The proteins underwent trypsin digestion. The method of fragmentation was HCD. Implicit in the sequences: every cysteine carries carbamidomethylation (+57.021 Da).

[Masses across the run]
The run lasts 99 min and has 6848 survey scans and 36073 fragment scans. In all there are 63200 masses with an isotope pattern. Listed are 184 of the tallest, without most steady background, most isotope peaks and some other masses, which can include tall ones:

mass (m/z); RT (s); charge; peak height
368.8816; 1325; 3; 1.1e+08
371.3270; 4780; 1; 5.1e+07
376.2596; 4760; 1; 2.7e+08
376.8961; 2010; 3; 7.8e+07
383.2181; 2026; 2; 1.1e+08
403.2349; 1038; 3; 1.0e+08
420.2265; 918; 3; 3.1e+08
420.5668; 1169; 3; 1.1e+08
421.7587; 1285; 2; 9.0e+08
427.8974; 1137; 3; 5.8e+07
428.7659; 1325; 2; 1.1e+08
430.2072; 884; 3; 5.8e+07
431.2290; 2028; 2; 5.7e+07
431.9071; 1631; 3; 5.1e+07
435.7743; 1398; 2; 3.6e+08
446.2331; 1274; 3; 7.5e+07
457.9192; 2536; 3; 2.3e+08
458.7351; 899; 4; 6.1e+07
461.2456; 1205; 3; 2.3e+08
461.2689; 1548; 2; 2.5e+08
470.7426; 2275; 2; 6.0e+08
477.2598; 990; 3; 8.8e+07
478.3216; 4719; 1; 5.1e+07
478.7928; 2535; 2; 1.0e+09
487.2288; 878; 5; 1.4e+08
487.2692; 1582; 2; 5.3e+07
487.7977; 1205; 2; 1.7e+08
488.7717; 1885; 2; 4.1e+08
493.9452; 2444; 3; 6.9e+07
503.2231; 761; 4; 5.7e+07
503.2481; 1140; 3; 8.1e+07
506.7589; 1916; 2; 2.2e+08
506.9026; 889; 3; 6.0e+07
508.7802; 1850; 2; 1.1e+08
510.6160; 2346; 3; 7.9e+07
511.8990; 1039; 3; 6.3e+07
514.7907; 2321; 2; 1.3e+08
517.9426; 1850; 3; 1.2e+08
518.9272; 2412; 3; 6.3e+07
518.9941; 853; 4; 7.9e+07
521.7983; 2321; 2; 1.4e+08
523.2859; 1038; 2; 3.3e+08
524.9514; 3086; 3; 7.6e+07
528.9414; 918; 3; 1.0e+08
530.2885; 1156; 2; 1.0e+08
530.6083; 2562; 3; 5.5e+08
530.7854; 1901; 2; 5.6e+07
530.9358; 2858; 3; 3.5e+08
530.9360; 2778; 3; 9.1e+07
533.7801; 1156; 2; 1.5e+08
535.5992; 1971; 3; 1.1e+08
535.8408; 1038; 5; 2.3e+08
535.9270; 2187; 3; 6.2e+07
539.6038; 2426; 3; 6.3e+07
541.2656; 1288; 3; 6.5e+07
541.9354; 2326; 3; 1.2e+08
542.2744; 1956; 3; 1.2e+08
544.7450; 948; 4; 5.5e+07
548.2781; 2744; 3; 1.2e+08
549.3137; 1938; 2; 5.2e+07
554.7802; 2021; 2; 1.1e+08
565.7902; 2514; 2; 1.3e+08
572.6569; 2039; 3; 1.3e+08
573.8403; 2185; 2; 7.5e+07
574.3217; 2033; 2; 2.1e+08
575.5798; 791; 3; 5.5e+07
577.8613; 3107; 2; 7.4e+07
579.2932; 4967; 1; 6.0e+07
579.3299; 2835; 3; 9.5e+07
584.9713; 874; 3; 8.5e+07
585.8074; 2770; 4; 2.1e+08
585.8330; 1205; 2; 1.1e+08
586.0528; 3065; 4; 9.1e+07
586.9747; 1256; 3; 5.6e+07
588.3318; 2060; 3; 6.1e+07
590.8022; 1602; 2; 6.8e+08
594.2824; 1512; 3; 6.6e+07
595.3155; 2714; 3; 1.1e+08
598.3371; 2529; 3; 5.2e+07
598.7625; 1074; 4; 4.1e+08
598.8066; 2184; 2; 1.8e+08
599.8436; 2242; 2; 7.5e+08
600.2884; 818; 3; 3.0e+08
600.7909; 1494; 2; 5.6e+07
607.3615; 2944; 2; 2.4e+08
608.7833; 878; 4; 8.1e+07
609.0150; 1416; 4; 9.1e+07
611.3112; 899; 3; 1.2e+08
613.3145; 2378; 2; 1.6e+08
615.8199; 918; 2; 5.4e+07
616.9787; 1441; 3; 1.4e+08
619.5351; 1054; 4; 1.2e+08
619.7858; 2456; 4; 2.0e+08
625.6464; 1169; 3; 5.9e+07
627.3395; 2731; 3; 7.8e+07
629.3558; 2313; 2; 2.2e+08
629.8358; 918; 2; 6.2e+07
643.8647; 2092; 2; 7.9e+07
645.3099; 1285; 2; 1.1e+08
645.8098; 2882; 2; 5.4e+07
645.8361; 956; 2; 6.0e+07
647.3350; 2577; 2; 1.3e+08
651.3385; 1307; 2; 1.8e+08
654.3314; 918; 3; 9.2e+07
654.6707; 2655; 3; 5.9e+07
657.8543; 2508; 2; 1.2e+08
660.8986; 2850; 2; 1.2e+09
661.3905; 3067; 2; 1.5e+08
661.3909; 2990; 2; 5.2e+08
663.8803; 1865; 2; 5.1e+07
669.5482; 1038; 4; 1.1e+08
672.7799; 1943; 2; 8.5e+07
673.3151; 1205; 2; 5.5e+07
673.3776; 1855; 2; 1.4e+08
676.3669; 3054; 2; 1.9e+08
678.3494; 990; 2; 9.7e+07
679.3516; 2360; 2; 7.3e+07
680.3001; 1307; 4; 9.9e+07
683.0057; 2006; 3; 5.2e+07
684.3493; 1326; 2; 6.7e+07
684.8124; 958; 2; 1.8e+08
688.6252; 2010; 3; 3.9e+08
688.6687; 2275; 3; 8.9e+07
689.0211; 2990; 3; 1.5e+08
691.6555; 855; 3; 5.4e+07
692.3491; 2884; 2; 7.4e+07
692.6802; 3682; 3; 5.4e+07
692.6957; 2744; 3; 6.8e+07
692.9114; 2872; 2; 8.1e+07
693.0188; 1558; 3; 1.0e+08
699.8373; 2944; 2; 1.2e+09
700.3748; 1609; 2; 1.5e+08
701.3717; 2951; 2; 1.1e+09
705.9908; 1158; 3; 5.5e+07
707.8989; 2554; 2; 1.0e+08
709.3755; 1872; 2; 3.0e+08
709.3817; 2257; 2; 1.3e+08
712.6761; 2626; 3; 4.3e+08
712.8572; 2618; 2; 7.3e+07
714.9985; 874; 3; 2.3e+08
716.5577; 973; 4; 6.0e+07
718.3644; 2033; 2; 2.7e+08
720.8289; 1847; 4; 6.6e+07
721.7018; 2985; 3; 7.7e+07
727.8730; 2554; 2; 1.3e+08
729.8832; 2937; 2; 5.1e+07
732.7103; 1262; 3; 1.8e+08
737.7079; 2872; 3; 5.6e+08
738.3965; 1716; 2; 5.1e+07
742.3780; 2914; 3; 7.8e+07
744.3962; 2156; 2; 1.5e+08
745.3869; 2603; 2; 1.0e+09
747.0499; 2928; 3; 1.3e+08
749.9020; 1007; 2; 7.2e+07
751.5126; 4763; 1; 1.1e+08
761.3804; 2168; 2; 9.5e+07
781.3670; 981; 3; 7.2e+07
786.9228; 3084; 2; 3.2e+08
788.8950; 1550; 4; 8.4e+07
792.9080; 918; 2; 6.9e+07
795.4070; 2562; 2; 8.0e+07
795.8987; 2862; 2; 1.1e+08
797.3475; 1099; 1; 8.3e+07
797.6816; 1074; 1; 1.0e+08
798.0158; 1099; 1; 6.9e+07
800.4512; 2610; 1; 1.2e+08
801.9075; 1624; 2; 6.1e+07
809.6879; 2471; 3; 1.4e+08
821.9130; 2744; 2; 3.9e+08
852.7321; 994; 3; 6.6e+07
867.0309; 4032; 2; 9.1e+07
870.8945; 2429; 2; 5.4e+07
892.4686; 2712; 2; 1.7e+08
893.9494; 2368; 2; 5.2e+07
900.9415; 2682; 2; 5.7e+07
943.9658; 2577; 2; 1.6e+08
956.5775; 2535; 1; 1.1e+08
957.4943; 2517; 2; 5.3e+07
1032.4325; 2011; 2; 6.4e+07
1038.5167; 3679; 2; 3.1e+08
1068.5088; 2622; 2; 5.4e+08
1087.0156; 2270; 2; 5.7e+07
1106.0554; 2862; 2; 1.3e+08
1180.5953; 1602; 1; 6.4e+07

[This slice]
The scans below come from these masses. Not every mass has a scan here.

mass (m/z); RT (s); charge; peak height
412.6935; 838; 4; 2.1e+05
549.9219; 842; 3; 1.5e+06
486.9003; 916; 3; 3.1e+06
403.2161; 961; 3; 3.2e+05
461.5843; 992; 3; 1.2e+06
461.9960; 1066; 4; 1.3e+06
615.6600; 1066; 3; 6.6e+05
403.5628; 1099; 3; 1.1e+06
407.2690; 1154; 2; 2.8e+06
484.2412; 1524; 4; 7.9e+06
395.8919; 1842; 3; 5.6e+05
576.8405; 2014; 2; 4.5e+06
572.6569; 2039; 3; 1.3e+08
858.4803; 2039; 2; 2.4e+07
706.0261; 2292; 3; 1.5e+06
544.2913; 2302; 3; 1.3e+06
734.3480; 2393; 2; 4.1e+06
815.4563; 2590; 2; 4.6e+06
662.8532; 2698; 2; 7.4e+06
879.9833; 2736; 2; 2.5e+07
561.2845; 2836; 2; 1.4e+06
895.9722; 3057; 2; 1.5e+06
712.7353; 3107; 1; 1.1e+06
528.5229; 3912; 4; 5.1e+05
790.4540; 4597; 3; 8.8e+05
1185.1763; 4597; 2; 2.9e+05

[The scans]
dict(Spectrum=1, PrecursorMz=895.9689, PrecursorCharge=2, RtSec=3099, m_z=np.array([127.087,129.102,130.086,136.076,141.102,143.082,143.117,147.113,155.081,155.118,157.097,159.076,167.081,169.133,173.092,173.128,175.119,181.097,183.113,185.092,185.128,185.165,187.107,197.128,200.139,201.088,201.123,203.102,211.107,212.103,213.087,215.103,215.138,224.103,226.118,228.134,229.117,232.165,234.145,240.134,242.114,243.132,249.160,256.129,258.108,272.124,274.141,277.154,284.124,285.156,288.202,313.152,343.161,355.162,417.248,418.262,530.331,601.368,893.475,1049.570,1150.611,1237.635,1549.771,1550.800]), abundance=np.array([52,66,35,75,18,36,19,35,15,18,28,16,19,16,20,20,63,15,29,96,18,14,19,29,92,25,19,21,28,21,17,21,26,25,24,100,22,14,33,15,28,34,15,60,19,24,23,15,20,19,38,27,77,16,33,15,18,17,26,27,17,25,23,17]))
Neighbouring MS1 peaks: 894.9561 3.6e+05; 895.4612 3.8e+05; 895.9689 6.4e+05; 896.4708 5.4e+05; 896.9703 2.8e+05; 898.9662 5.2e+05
Labelled peaks:
175.12  y1
288.20  y2
417.25  y3
530.33  y4
601.37  y5
893.48  y7
1049.57  y9
1150.61  y10
1237.64  y11
1549.77  y15
143.08  b2
224.10  internal-PSG-H2O
242.11  internal-PSG
313.15  internal-PSGA
136.08  imm. Y
Assignment: AAVPSGASTGVYEALELR
Probability correct: 99%

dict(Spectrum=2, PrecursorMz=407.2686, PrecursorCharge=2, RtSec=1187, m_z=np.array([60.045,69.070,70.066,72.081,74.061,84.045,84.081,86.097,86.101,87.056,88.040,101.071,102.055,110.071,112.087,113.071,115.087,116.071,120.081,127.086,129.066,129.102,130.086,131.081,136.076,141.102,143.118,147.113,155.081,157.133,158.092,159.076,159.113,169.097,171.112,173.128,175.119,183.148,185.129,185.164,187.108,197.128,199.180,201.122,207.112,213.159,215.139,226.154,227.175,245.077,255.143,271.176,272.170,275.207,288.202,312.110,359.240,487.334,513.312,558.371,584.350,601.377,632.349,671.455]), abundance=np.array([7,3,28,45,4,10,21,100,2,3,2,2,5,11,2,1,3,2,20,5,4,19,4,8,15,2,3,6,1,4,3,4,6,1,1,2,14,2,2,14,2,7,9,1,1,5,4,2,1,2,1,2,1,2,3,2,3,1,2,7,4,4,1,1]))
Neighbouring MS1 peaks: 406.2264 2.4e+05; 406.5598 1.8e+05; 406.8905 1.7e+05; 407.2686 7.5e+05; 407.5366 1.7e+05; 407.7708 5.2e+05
Labelled peaks:
175.12  y1
288.20  y2
359.24  y3
601.38  y5
213.16  b2
158.09  y1-NH3
271.18  y2-NH3
513.31  y4-NH3
584.35  y5-NH3
185.16  a2
157.13  internal-LA-CO
185.13  internal-LA
72.08  imm. V
86.10  imm. L/I
112.09  imm. R-NH3
Assignment: VLAK(carb)ALR
Probability correct: 35%
Other possibilities: (carb)-VLAKALR - 5%
Localization is not certain.

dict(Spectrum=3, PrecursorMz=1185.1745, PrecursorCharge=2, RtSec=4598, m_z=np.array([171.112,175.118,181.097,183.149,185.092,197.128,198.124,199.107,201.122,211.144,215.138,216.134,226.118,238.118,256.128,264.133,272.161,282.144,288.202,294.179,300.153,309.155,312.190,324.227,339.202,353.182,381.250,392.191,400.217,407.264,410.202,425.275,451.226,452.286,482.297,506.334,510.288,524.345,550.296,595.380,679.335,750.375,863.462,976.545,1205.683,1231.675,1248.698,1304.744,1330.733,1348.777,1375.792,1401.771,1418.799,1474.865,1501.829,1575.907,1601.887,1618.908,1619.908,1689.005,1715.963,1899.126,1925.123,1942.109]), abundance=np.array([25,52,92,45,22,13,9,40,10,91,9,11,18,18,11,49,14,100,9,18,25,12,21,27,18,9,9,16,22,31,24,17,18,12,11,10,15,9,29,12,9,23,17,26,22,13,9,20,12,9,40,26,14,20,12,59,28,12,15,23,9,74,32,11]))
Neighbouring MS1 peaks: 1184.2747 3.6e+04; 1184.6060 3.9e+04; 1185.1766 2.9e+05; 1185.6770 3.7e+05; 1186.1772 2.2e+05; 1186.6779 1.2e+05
Labelled peaks: none
Assignment: not identified

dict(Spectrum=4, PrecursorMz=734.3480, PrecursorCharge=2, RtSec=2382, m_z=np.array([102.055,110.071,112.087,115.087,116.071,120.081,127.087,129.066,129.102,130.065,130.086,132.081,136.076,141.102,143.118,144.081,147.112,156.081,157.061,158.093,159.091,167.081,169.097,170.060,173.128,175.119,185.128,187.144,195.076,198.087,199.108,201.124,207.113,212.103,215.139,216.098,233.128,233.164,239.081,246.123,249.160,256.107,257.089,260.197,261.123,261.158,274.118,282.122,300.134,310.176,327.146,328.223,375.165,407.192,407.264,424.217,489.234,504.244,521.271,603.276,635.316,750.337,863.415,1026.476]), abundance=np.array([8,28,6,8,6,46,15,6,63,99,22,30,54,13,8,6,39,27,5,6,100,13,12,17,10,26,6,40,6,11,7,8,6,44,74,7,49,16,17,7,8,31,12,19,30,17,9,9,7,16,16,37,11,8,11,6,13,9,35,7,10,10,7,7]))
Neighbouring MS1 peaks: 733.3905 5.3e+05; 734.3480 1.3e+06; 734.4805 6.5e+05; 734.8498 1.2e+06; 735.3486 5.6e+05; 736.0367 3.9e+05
Labelled peaks:
147.11  y1
310.18  y2
424.22  y3
521.27  y4
635.32  y5
750.34  y6
863.42  y7
1026.48  y8
274.12  b2
129.10  y1-H2O
130.09  y1-NH3
407.19  y3-NH3
504.24  y4-NH3
256.11  b2-H2O
327.15  b3-H2O
246.12  a2
375.17  internal-PNY
489.23  internal-PYID
603.28  internal-PYIDN
136.08  imm. Y
159.09  imm. W
Assignment: WSAPYIDNPNYK
Probability correct: 99%

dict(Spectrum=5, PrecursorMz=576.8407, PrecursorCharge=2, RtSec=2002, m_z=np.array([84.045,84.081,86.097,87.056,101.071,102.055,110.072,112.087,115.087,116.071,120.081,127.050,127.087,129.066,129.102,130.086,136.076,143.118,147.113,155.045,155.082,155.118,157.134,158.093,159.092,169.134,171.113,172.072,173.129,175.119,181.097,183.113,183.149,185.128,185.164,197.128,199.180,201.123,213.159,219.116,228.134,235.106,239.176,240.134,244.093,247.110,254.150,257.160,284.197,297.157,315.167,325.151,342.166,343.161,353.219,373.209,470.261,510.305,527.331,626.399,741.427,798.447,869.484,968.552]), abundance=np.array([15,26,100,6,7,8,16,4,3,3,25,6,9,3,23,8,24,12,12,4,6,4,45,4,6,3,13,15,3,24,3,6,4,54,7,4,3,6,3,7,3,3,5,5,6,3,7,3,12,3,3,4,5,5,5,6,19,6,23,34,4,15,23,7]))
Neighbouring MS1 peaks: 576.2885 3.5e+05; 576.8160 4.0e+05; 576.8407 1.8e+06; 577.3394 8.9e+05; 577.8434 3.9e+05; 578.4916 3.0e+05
Labelled peaks:
175.12  y1
527.33  y5
626.40  y6
741.43  y7
798.45  y8
869.48  y9
968.55  y10
185.13  b2
284.20  b3
158.09  y1-NH3
257.16  y2-NH3
510.31  y5-NH3
157.13  a2
101.07  internal-AG-CO
127.09  internal-PG-CO
129.07  internal-AG
143.12  internal-VA-CO
155.08  internal-PG
169.13  internal-VP-CO
171.11  internal-VA
185.16  internal-LV-CO
197.13  internal-VP
213.16  internal-LV
228.13  internal-VAG
244.09  internal-AGD
254.15  internal-VPG
343.16  internal-VAGD
353.22  internal-VPGV
86.10  imm. L/I
112.09  imm. R-NH3
Assignment: ALVAGDVPGVVR
Probability correct: 99%

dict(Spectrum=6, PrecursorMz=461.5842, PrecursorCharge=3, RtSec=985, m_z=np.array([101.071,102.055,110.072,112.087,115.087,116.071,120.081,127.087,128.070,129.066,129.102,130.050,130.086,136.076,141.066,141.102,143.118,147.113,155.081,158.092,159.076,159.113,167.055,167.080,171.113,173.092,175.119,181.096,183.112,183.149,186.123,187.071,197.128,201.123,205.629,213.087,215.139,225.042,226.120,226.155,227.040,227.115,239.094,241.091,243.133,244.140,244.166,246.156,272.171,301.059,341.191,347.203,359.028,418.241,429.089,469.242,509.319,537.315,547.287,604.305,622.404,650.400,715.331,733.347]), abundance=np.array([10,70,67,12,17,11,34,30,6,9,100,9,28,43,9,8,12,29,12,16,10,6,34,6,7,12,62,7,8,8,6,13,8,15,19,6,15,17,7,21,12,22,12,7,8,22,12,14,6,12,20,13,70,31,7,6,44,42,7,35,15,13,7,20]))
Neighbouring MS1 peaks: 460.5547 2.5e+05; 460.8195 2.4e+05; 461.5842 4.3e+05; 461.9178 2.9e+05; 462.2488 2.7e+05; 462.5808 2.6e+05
Labelled peaks:
175.12  y1
246.16  y2
347.20  y3
418.24  y4
547.29  y5
604.31  y6
733.35  y7
244.14  b2
341.19  b3
537.32  b5
650.40  b6
158.09  y1-NH3
715.33  y7-H2O
227.12  b2-NH3
509.32  a5
622.40  a6
102.06  imm. E
112.09  imm. R-NH3
Assignment: SRPPVLEGEATAR
Probability correct: 99%

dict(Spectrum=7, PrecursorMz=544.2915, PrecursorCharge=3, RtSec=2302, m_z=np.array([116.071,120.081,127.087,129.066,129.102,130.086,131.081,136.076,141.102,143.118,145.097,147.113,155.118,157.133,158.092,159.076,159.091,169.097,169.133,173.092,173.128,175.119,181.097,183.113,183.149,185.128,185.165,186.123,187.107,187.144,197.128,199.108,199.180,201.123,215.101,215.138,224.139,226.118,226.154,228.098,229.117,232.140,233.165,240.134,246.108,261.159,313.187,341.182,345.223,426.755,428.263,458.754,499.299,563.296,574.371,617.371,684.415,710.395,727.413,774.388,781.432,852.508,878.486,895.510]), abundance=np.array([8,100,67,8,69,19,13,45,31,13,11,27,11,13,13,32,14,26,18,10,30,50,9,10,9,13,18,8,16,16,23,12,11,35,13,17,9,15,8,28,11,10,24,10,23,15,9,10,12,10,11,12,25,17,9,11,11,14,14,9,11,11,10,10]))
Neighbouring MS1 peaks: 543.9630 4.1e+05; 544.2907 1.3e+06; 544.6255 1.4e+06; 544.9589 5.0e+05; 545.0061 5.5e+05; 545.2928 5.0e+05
Labelled peaks:
175.12  y1
232.14  y2
345.22  y3
563.30  y5
159.08  b2
246.11  b3
158.09  y1-NH3
428.26  y4-CH4SO
499.30  y5-CH4SO
774.39  y7-NH3
895.51  y9-CH4SO
228.10  b3-H2O
341.18  b4-H2O
131.08  a2
Assignment: TGSIVDVPAGK(carb)AM(ox)LGR
Probability correct: 35%

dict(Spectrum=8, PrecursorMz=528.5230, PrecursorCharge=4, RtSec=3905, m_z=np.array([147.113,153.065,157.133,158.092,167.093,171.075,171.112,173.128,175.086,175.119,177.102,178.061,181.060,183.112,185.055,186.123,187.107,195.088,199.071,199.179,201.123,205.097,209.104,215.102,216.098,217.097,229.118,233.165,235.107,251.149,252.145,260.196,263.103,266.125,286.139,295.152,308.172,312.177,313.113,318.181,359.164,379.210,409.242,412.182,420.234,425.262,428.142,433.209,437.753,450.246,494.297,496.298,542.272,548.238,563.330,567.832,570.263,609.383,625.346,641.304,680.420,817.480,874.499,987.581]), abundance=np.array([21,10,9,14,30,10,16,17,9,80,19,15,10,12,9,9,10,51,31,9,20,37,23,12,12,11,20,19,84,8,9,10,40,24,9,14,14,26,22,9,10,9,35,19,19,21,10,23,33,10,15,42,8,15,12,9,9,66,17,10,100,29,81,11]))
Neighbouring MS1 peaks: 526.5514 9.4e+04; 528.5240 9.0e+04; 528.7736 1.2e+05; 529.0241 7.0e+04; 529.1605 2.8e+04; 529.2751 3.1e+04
Labelled peaks:
175.12  y1
312.18  y2
425.26  y3
496.30  y4
609.38  y5
680.42  y6
817.48  y7
409.24  y7++
874.50  y8
437.75  y8++
987.58  y9
494.30  y9++
567.83  y10++
625.35  y11++
205.10  b2
318.18  b3
433.21  b4
548.24  b5
158.09  y1-NH3
295.15  y2-NH3
177.10  a2
167.09  internal-GH-CO
171.11  internal-GL
173.13  internal-TV-CO
183.11  internal-TV-H2O
187.11  internal-VD-CO
195.09  internal-GH
201.12  internal-TV
209.10  internal-HA
215.10  internal-VD
216.10  internal-NT
229.12  internal-LD
235.11  internal-DF-CO
251.15  internal-LH
263.10  internal-DF
266.13  internal-GHA
286.14  internal-GLD
308.17  internal-IGH
379.21  internal-IGHA
Assignment: FGLDDNTVDFIGHALALHR
Probability correct: 99%

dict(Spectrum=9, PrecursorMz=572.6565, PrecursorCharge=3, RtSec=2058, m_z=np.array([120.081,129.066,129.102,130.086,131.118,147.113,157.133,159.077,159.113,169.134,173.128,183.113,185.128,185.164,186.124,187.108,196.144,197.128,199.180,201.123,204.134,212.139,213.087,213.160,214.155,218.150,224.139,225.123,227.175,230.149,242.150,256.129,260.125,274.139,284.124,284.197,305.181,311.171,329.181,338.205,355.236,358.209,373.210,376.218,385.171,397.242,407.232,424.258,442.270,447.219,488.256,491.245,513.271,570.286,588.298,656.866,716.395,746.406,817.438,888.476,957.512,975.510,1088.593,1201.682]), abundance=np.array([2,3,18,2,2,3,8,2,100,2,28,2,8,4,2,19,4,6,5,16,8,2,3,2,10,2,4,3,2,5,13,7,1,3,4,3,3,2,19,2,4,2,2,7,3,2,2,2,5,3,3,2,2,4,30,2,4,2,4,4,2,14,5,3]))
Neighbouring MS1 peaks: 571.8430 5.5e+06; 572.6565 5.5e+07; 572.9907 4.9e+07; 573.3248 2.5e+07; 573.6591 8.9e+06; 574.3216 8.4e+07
Labelled peaks:
147.11  y1
204.13  y2
305.18  y3
376.22  y4
491.25  y5
588.30  y6
716.40  y7
817.44  y8
888.48  y9
975.51  y10
488.26  y10++
1088.59  y11
1201.68  y12
187.11  b2
274.14  b3
129.10  y1-H2O
130.09  y1-NH3
186.12  y2-H2O
358.21  y4-H2O
570.29  y6-H2O
256.13  b3-H2O
159.11  a2
159.08  internal-SA
173.13  internal-SL-CO
183.11  internal-SL-H2O
199.18  internal-LI-CO
201.12  internal-SL
212.14  internal-TK-H2O
213.09  internal-PD
214.16  internal-LQ-CO
227.18  internal-LI
230.15  internal-TK
242.15  internal-LQ
260.13  internal-SAT
284.12  internal-PDA
311.17  internal-SLQ-H2O
329.18  internal-SLQ
355.24  internal-LQL
373.21  internal-ISAT
385.17  internal-PDAT
Assignment: SVSLQLISATKPDATGK
Probability correct: 99%

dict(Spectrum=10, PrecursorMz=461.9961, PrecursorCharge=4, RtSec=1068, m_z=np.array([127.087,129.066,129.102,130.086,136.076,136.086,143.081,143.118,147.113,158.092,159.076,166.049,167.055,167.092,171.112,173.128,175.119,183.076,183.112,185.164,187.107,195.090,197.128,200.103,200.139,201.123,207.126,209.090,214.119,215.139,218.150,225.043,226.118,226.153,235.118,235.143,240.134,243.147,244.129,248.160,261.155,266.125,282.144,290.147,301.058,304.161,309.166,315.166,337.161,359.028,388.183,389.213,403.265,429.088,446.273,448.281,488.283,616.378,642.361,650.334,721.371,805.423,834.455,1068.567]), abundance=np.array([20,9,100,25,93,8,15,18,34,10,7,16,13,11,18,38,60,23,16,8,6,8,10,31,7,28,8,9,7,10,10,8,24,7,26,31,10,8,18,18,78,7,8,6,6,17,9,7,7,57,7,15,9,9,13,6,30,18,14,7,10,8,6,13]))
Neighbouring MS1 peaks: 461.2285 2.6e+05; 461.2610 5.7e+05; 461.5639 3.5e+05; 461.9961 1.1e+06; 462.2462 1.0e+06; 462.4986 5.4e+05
Labelled peaks:
147.11  y1
248.16  y2
448.28  y4
650.33  y6
721.37  y7
834.46  y8
1068.57  y10
200.10  b2
129.10  y1-H2O
130.09  y1-NH3
183.08  b2-NH3
282.14  b3-NH3
Assignment: AQVAAAAGHPHIASDSLTK
Probability correct: 90%

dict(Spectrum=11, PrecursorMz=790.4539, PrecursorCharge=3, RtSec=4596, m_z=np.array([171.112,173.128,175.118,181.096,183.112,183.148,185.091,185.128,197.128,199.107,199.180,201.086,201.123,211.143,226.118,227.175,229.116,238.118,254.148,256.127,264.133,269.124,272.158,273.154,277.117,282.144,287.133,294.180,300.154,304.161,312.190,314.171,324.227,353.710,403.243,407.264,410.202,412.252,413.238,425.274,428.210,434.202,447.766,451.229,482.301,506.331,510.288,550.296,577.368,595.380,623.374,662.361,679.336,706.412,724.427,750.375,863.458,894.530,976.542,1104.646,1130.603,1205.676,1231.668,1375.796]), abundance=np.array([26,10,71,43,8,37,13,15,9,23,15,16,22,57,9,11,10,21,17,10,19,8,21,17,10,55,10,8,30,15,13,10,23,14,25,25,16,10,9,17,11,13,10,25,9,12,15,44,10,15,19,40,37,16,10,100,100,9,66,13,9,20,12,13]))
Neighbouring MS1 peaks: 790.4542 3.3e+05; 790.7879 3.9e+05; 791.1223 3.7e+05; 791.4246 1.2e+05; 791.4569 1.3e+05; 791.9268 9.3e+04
Labelled peaks: none
Assignment: no confident match

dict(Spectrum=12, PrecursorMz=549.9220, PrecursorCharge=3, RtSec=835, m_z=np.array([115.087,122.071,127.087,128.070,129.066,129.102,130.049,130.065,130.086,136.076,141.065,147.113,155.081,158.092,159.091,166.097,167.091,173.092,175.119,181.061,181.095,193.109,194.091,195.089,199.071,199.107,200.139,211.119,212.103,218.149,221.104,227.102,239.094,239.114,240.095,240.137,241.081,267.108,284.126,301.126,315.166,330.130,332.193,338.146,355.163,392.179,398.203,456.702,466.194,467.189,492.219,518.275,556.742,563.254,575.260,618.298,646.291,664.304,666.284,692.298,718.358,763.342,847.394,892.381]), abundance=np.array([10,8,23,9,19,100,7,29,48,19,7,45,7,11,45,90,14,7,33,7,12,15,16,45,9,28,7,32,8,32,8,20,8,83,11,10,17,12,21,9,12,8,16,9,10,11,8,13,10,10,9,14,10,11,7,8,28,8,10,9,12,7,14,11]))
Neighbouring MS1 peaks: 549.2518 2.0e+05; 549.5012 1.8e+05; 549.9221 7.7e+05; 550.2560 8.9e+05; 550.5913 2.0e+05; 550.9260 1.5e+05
Labelled peaks:
147.11  y1
218.15  y2
332.19  y3
518.28  y4
718.36  y6
847.39  y7
239.11  b2
664.30  b7
129.10  y1-H2O
130.09  y1-NH3
200.14  y2-H2O
315.17  y3-NH3
221.10  b2-H2O
575.26  b6-H2O
646.29  b7-H2O
392.18  b8-H2O++
456.70  b9-H2O++
492.22  b10-H2O++
556.74  b11-H2O++
211.12  a2
284.13  internal-PEG
330.13  internal-EAE
338.15  internal-AHE
355.16  internal-PEGA
467.19  internal-HEAE
563.25  internal-PEGAAH
159.09  imm. W
Assignment: HTPEGAAHEAEWNAK
Probability correct: 99%

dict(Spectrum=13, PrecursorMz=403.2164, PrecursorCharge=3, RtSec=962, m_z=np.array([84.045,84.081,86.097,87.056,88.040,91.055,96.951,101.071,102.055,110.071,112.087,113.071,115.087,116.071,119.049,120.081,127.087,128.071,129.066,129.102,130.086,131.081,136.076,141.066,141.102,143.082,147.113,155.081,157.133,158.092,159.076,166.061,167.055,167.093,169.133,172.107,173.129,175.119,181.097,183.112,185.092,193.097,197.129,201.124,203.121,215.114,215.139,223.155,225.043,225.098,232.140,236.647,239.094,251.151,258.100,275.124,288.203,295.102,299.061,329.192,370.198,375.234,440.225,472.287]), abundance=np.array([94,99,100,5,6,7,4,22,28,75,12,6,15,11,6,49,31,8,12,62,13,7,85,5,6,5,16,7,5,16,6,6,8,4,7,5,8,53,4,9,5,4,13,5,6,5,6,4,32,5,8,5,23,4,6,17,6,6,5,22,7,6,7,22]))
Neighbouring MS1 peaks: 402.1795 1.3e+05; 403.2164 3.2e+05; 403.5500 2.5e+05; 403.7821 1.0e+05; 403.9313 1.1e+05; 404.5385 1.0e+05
Labelled peaks:
175.12  y1
288.20  y2
375.23  y3
472.29  y4
236.65  y4++
275.12  b2
158.09  y1-NH3
370.20  b3-H2O
84.05  imm. Q-NH3
86.10  imm. L/I
101.07  imm. Q
110.07  imm. H
112.09  imm. R-NH3
136.08  imm. Y
Assignment: HHIQGYPSIR
Probability correct: 98%

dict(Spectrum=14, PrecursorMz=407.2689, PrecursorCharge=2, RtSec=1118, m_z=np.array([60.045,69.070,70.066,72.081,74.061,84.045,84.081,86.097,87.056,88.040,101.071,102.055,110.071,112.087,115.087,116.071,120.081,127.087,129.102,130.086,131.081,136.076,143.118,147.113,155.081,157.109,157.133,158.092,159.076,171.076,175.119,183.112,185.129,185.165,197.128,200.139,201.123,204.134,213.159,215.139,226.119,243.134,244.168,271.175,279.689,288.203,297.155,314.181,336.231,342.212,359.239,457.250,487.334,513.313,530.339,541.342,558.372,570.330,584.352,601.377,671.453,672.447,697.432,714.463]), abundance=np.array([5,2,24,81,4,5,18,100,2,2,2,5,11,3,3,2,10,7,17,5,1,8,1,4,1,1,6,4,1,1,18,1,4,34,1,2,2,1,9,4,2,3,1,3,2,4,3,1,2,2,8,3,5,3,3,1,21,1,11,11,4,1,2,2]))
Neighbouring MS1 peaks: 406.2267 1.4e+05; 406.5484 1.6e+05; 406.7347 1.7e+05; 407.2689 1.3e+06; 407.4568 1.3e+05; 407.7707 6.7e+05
Labelled peaks: none
Assignment: no peptide assigned

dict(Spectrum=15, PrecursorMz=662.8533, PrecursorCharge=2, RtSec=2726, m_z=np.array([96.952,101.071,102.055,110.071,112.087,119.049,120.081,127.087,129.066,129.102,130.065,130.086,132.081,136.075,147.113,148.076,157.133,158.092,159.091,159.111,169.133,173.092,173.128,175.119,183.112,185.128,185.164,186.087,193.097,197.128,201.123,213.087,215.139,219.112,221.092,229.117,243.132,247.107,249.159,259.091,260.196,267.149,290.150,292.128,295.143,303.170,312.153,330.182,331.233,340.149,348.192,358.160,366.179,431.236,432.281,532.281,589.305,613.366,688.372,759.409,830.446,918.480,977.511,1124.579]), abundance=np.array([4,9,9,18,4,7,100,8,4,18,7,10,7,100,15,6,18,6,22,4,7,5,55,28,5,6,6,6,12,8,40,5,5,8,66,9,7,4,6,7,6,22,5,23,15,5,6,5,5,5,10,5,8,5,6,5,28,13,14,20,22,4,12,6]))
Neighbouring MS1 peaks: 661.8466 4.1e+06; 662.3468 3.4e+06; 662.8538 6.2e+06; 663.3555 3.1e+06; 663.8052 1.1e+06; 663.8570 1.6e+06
Labelled peaks:
175.12  y1
431.24  y4
532.28  y5
589.31  y6
688.37  y7
759.41  y8
830.45  y9
977.51  y10
1124.58  y11
201.12  b2
348.19  b3
158.09  y1-NH3
183.11  b2-H2O
330.18  b3-H2O
173.13  a2
290.15  internal-FAA
366.18  internal-FFA
101.07  imm. Q
112.09  imm. R-NH3
120.08  imm. F
Assignment: SIFFAAVGTAGQR
Probability correct: 99%

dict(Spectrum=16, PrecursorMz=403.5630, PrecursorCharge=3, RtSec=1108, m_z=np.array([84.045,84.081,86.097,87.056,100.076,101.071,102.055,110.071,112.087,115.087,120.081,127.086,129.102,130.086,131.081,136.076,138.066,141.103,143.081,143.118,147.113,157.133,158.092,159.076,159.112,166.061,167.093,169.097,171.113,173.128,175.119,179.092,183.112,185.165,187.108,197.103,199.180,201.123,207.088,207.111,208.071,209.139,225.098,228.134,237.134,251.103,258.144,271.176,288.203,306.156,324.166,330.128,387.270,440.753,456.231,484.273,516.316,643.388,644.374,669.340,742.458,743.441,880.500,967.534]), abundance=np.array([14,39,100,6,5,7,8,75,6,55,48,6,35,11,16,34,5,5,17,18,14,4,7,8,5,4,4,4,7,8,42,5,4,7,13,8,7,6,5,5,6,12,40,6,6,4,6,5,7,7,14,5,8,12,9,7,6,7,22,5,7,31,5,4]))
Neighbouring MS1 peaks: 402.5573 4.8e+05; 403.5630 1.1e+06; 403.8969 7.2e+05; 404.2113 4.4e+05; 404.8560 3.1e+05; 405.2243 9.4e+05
Labelled peaks:
175.12  y1
288.20  y2
387.27  y3
516.32  y4
644.37  y5
743.44  y6
880.50  y7
440.75  y7++
967.53  y8
484.27  y8++
143.08  b2
158.09  y1-NH3
271.18  y2-NH3
115.09  a2
143.12  internal-AV-CO
159.11  internal-VS-CO
169.10  internal-VS-H2O
171.11  internal-AV
187.11  internal-VS
197.10  internal-SH-CO
207.09  internal-SH-H2O
209.14  internal-HV-CO
225.10  internal-SH
228.13  internal-VQ
237.13  internal-HV
258.14  internal-AVS
306.16  internal-VSH-H2O
324.17  internal-VSH
84.05  imm. Q-NH3
86.10  imm. L/I
101.07  imm. Q
110.07  imm. H
112.09  imm. R-NH3
Assignment: AAVSHVQQ(deam)VLR
Probability correct: 95%
Other possibilities: AAVSHVQ(deam)QVLR - 5%
Localization is not certain.

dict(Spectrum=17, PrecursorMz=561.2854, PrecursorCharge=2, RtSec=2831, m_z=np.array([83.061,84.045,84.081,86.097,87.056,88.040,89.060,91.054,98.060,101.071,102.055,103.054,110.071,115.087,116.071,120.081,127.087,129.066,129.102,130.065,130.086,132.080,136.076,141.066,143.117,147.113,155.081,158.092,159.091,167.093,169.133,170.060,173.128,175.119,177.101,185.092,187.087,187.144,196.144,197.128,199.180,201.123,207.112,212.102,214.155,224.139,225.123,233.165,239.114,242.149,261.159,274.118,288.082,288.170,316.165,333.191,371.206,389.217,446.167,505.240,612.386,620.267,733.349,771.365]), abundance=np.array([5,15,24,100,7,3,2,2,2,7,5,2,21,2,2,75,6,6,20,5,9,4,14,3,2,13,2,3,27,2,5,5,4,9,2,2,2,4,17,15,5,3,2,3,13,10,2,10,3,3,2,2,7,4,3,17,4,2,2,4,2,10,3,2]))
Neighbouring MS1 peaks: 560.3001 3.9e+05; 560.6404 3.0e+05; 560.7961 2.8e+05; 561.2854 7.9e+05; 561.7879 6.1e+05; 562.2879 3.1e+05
Labelled peaks:
147.11  y1
333.19  y2
505.24  y4
620.27  y5
733.35  y6
242.15  b2
389.22  b3
129.10  y1-H2O
130.09  y1-NH3
316.17  y2-NH3
224.14  b2-H2O
225.12  b2-NH3
371.21  b3-H2O
771.37  b7-H2O
101.07  a1
214.16  a2
233.17  internal-LF-CO
261.16  internal-LF
288.08  internal-DGD
84.05  imm. Q-NH3
84.08  imm. K-NH3
86.10  imm. L/I
88.04  imm. D
120.08  imm. F
159.09  imm. W
Assignment: QLFIDGDWK
Probability correct: 99%

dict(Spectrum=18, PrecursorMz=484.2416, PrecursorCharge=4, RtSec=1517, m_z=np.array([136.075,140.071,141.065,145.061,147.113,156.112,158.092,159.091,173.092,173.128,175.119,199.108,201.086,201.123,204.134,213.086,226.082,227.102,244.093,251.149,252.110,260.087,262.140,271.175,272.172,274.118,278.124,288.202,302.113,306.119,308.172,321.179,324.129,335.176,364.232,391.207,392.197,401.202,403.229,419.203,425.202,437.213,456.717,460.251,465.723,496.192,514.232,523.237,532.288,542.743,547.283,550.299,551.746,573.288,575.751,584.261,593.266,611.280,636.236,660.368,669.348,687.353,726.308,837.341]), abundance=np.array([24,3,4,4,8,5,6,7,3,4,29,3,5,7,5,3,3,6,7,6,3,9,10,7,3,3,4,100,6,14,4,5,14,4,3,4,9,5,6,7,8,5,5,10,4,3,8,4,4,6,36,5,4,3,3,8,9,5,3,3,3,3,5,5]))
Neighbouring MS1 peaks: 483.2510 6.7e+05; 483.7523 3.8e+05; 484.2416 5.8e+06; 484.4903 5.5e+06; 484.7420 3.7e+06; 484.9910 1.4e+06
Labelled peaks:
175.12  y1
288.20  y2
403.23  y3
460.25  y4
547.28  y5
660.37  y6
324.13  b3
437.21  b4
550.30  b5
687.35  b6
401.20  b7++
465.72  b8++
523.24  b9++
551.75  b10++
158.09  y1-NH3
271.18  y2-NH3
306.12  b3-H2O
419.20  b4-H2O
532.29  b5-H2O
669.35  b6-H2O
335.18  b6-H2O++
392.20  b7-H2O++
456.72  b8-H2O++
514.23  b9-H2O++
542.74  b10-H2O++
593.27  b11-H2O++
145.06  internal-SG
173.09  internal-TA
173.13  internal-IS-CO
201.12  internal-IS
226.08  internal-NE-H2O
244.09  internal-NE
251.15  internal-HL
252.11  internal-HN
260.09  internal-SGD
308.17  internal-GHL
364.23  internal-HLL
Assignment: EGHLLHNEDGTAISGDIR
Probability correct: 99%

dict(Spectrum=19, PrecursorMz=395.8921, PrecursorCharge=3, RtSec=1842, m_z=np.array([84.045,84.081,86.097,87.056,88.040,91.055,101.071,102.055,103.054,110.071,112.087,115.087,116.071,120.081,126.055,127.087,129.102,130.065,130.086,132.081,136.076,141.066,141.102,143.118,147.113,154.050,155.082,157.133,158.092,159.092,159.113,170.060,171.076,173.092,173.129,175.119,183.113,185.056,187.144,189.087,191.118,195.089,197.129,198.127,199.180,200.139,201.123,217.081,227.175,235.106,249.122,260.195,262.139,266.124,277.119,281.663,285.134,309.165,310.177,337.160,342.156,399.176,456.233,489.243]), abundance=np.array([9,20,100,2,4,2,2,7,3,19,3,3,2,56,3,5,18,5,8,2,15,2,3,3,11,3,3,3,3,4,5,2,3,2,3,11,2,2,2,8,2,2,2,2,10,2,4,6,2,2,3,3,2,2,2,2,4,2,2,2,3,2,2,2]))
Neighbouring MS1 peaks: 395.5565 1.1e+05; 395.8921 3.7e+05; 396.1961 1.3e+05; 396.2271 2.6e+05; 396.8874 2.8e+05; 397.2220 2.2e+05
Labelled peaks:
147.11  y1
260.20  y2
227.18  b2
129.10  y1-H2O
130.09  y1-NH3
199.18  a2
173.13  internal-LS-CO
183.11  internal-LS-H2O
189.09  internal-SE-CO
195.09  internal-GH
201.12  internal-LS
217.08  internal-SE
266.12  internal-AGH
285.13  internal-HF
337.16  internal-AAGH
342.16  internal-GHF
84.05  imm. E-H2O
84.08  imm. K-NH3
86.10  imm. L/I
102.06  imm. E
110.07  imm. H
120.08  imm. F
Assignment: ILSEAAGHFLK
Probability correct: 75%

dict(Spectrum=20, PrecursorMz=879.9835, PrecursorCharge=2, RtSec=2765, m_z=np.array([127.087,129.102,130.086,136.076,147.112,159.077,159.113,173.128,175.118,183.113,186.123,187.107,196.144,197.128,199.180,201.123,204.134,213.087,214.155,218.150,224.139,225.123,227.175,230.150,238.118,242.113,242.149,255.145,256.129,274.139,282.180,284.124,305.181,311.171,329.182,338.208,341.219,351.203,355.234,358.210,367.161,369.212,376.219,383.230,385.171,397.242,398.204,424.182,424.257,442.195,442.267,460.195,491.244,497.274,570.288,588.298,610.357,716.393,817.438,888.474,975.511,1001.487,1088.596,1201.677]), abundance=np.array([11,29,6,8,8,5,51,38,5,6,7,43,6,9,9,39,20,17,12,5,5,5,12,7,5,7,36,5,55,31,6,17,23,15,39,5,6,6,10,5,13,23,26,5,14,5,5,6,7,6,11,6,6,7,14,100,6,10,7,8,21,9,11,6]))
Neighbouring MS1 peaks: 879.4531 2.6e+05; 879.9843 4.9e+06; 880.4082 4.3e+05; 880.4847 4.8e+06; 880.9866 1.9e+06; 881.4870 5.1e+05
Labelled peaks: none
Assignment: no reliable match

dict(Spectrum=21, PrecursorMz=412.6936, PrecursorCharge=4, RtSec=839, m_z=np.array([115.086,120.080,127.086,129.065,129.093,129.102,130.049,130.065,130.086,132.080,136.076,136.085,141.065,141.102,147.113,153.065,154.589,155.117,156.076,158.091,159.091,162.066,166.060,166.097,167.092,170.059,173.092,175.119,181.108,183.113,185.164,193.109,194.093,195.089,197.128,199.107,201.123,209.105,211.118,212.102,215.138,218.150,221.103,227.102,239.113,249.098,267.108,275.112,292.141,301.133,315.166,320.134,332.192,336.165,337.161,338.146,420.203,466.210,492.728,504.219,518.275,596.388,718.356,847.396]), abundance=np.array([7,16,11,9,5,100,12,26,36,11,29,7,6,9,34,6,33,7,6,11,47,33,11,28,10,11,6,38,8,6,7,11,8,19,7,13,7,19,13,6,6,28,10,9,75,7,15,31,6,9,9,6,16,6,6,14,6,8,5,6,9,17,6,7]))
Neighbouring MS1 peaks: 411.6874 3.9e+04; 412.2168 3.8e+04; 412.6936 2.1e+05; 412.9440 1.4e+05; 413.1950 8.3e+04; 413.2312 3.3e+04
The same neutral mass as scan 12, at another charge and at about the same time. Shared peaks include that scan's b2, y1, y2, y3, y4, y6 and y7.
Labelled peaks:
147.11  y1
218.15  y2
332.19  y3
518.28  y4
718.36  y6
847.40  y7
492.73  y8++
239.11  b2
336.17  b3
129.10  y1-H2O
130.09  y1-NH3
201.12  y2-NH3
315.17  y3-NH3
221.10  b2-H2O
504.22  b5-H2O
211.12  a2
320.13  internal-AHE-H2O
337.16  internal-GAAH
338.15  internal-AHE
159.09  imm. W
Assignment: HTPEGAAHEAEWNAK
Probability correct: 99%

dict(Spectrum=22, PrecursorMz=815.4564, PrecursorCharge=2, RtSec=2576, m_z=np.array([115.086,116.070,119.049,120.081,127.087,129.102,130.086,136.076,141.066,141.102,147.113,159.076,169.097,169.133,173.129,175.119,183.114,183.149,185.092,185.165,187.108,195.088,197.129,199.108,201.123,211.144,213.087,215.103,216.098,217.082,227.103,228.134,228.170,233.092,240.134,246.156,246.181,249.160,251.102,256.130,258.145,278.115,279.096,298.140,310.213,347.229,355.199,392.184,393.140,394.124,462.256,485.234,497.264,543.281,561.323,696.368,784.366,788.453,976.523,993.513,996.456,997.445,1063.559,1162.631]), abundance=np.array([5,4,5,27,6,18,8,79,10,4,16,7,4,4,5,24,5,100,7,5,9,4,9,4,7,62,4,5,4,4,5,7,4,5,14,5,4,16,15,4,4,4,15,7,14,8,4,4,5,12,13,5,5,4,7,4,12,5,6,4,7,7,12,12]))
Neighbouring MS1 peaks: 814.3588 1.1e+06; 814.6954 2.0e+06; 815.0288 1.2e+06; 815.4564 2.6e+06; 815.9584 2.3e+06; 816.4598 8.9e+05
Labelled peaks:
147.11  y1
246.18  y2
347.23  y3
462.26  y4
561.32  y5
788.45  y8
976.52  y10
1063.56  y11
1162.63  y12
159.08  b2
258.15  b3
355.20  b4
129.10  y1-H2O
130.09  y1-NH3
228.17  y2-H2O
141.07  b2-H2O
240.13  b3-H2O
Assignment: GTVPIVSSTGGLVDTVK
Probability correct: 99%

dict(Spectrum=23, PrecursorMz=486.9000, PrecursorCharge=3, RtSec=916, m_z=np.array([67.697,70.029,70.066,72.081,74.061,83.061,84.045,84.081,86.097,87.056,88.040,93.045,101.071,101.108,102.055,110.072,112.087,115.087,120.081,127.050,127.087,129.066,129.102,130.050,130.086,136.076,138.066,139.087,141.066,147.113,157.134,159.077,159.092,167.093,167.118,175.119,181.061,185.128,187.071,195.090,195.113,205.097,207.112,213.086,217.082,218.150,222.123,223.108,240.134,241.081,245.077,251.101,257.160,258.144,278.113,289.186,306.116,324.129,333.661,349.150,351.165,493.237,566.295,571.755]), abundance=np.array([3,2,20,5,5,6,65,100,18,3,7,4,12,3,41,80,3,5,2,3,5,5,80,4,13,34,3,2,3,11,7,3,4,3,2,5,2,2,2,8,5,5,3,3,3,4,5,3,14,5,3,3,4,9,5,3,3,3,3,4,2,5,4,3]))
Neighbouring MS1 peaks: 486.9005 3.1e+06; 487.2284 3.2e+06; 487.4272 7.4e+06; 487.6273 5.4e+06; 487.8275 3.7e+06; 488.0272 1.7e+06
Labelled peaks:
147.11  y1
74.06  y1++
218.15  y2
289.19  y3
566.30  y5
129.10  y1-H2O
130.09  y1-NH3
84.08  imm. K-NH3
87.06  imm. N
88.04  imm. D
101.11  imm. K
136.08  imm. Y
Assignment: TKDYAGDAAYNAAK
Probability correct: 90%

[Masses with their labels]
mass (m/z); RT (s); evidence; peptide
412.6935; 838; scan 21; HTPEGAAHEAEWNAK
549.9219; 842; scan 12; HTPEGAAHEAEWNAK
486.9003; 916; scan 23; TKDYAGDAAYNAAK
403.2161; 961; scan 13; HHIQGYPSIR
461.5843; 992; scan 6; SRPPVLEGEATAR
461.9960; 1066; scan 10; AQVAAAAGHPHIASDSLTK
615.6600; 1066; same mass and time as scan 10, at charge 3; AQVAAAAGHPHIASDSLTK
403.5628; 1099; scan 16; AAVSHVQQ(deam)VLR (site uncertain)
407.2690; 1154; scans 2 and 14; VLAK(carb)ALR (only a guess)
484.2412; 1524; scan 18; EGHLLHNEDGTAISGDIR
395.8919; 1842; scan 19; ILSEAAGHFLK (uncertain)
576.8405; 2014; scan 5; ALVAGDVPGVVR
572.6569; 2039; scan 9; SVSLQLISATKPDATGK
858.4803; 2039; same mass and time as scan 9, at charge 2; SVSLQLISATKPDATGK
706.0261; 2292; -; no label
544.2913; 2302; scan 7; TGSIVDVPAGK(carb)AM(ox)LGR (only a guess)
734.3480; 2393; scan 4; WSAPYIDNPNYK
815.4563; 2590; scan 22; GTVPIVSSTGGLVDTVK
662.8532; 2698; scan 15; SIFFAAVGTAGQR
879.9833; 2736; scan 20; no label
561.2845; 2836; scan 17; QLFIDGDWK
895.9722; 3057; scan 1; AAVPSGASTGVYEALELR
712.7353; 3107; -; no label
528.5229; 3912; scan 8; FGLDDNTVDFIGHALALHR
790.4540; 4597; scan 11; no label
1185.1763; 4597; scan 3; no label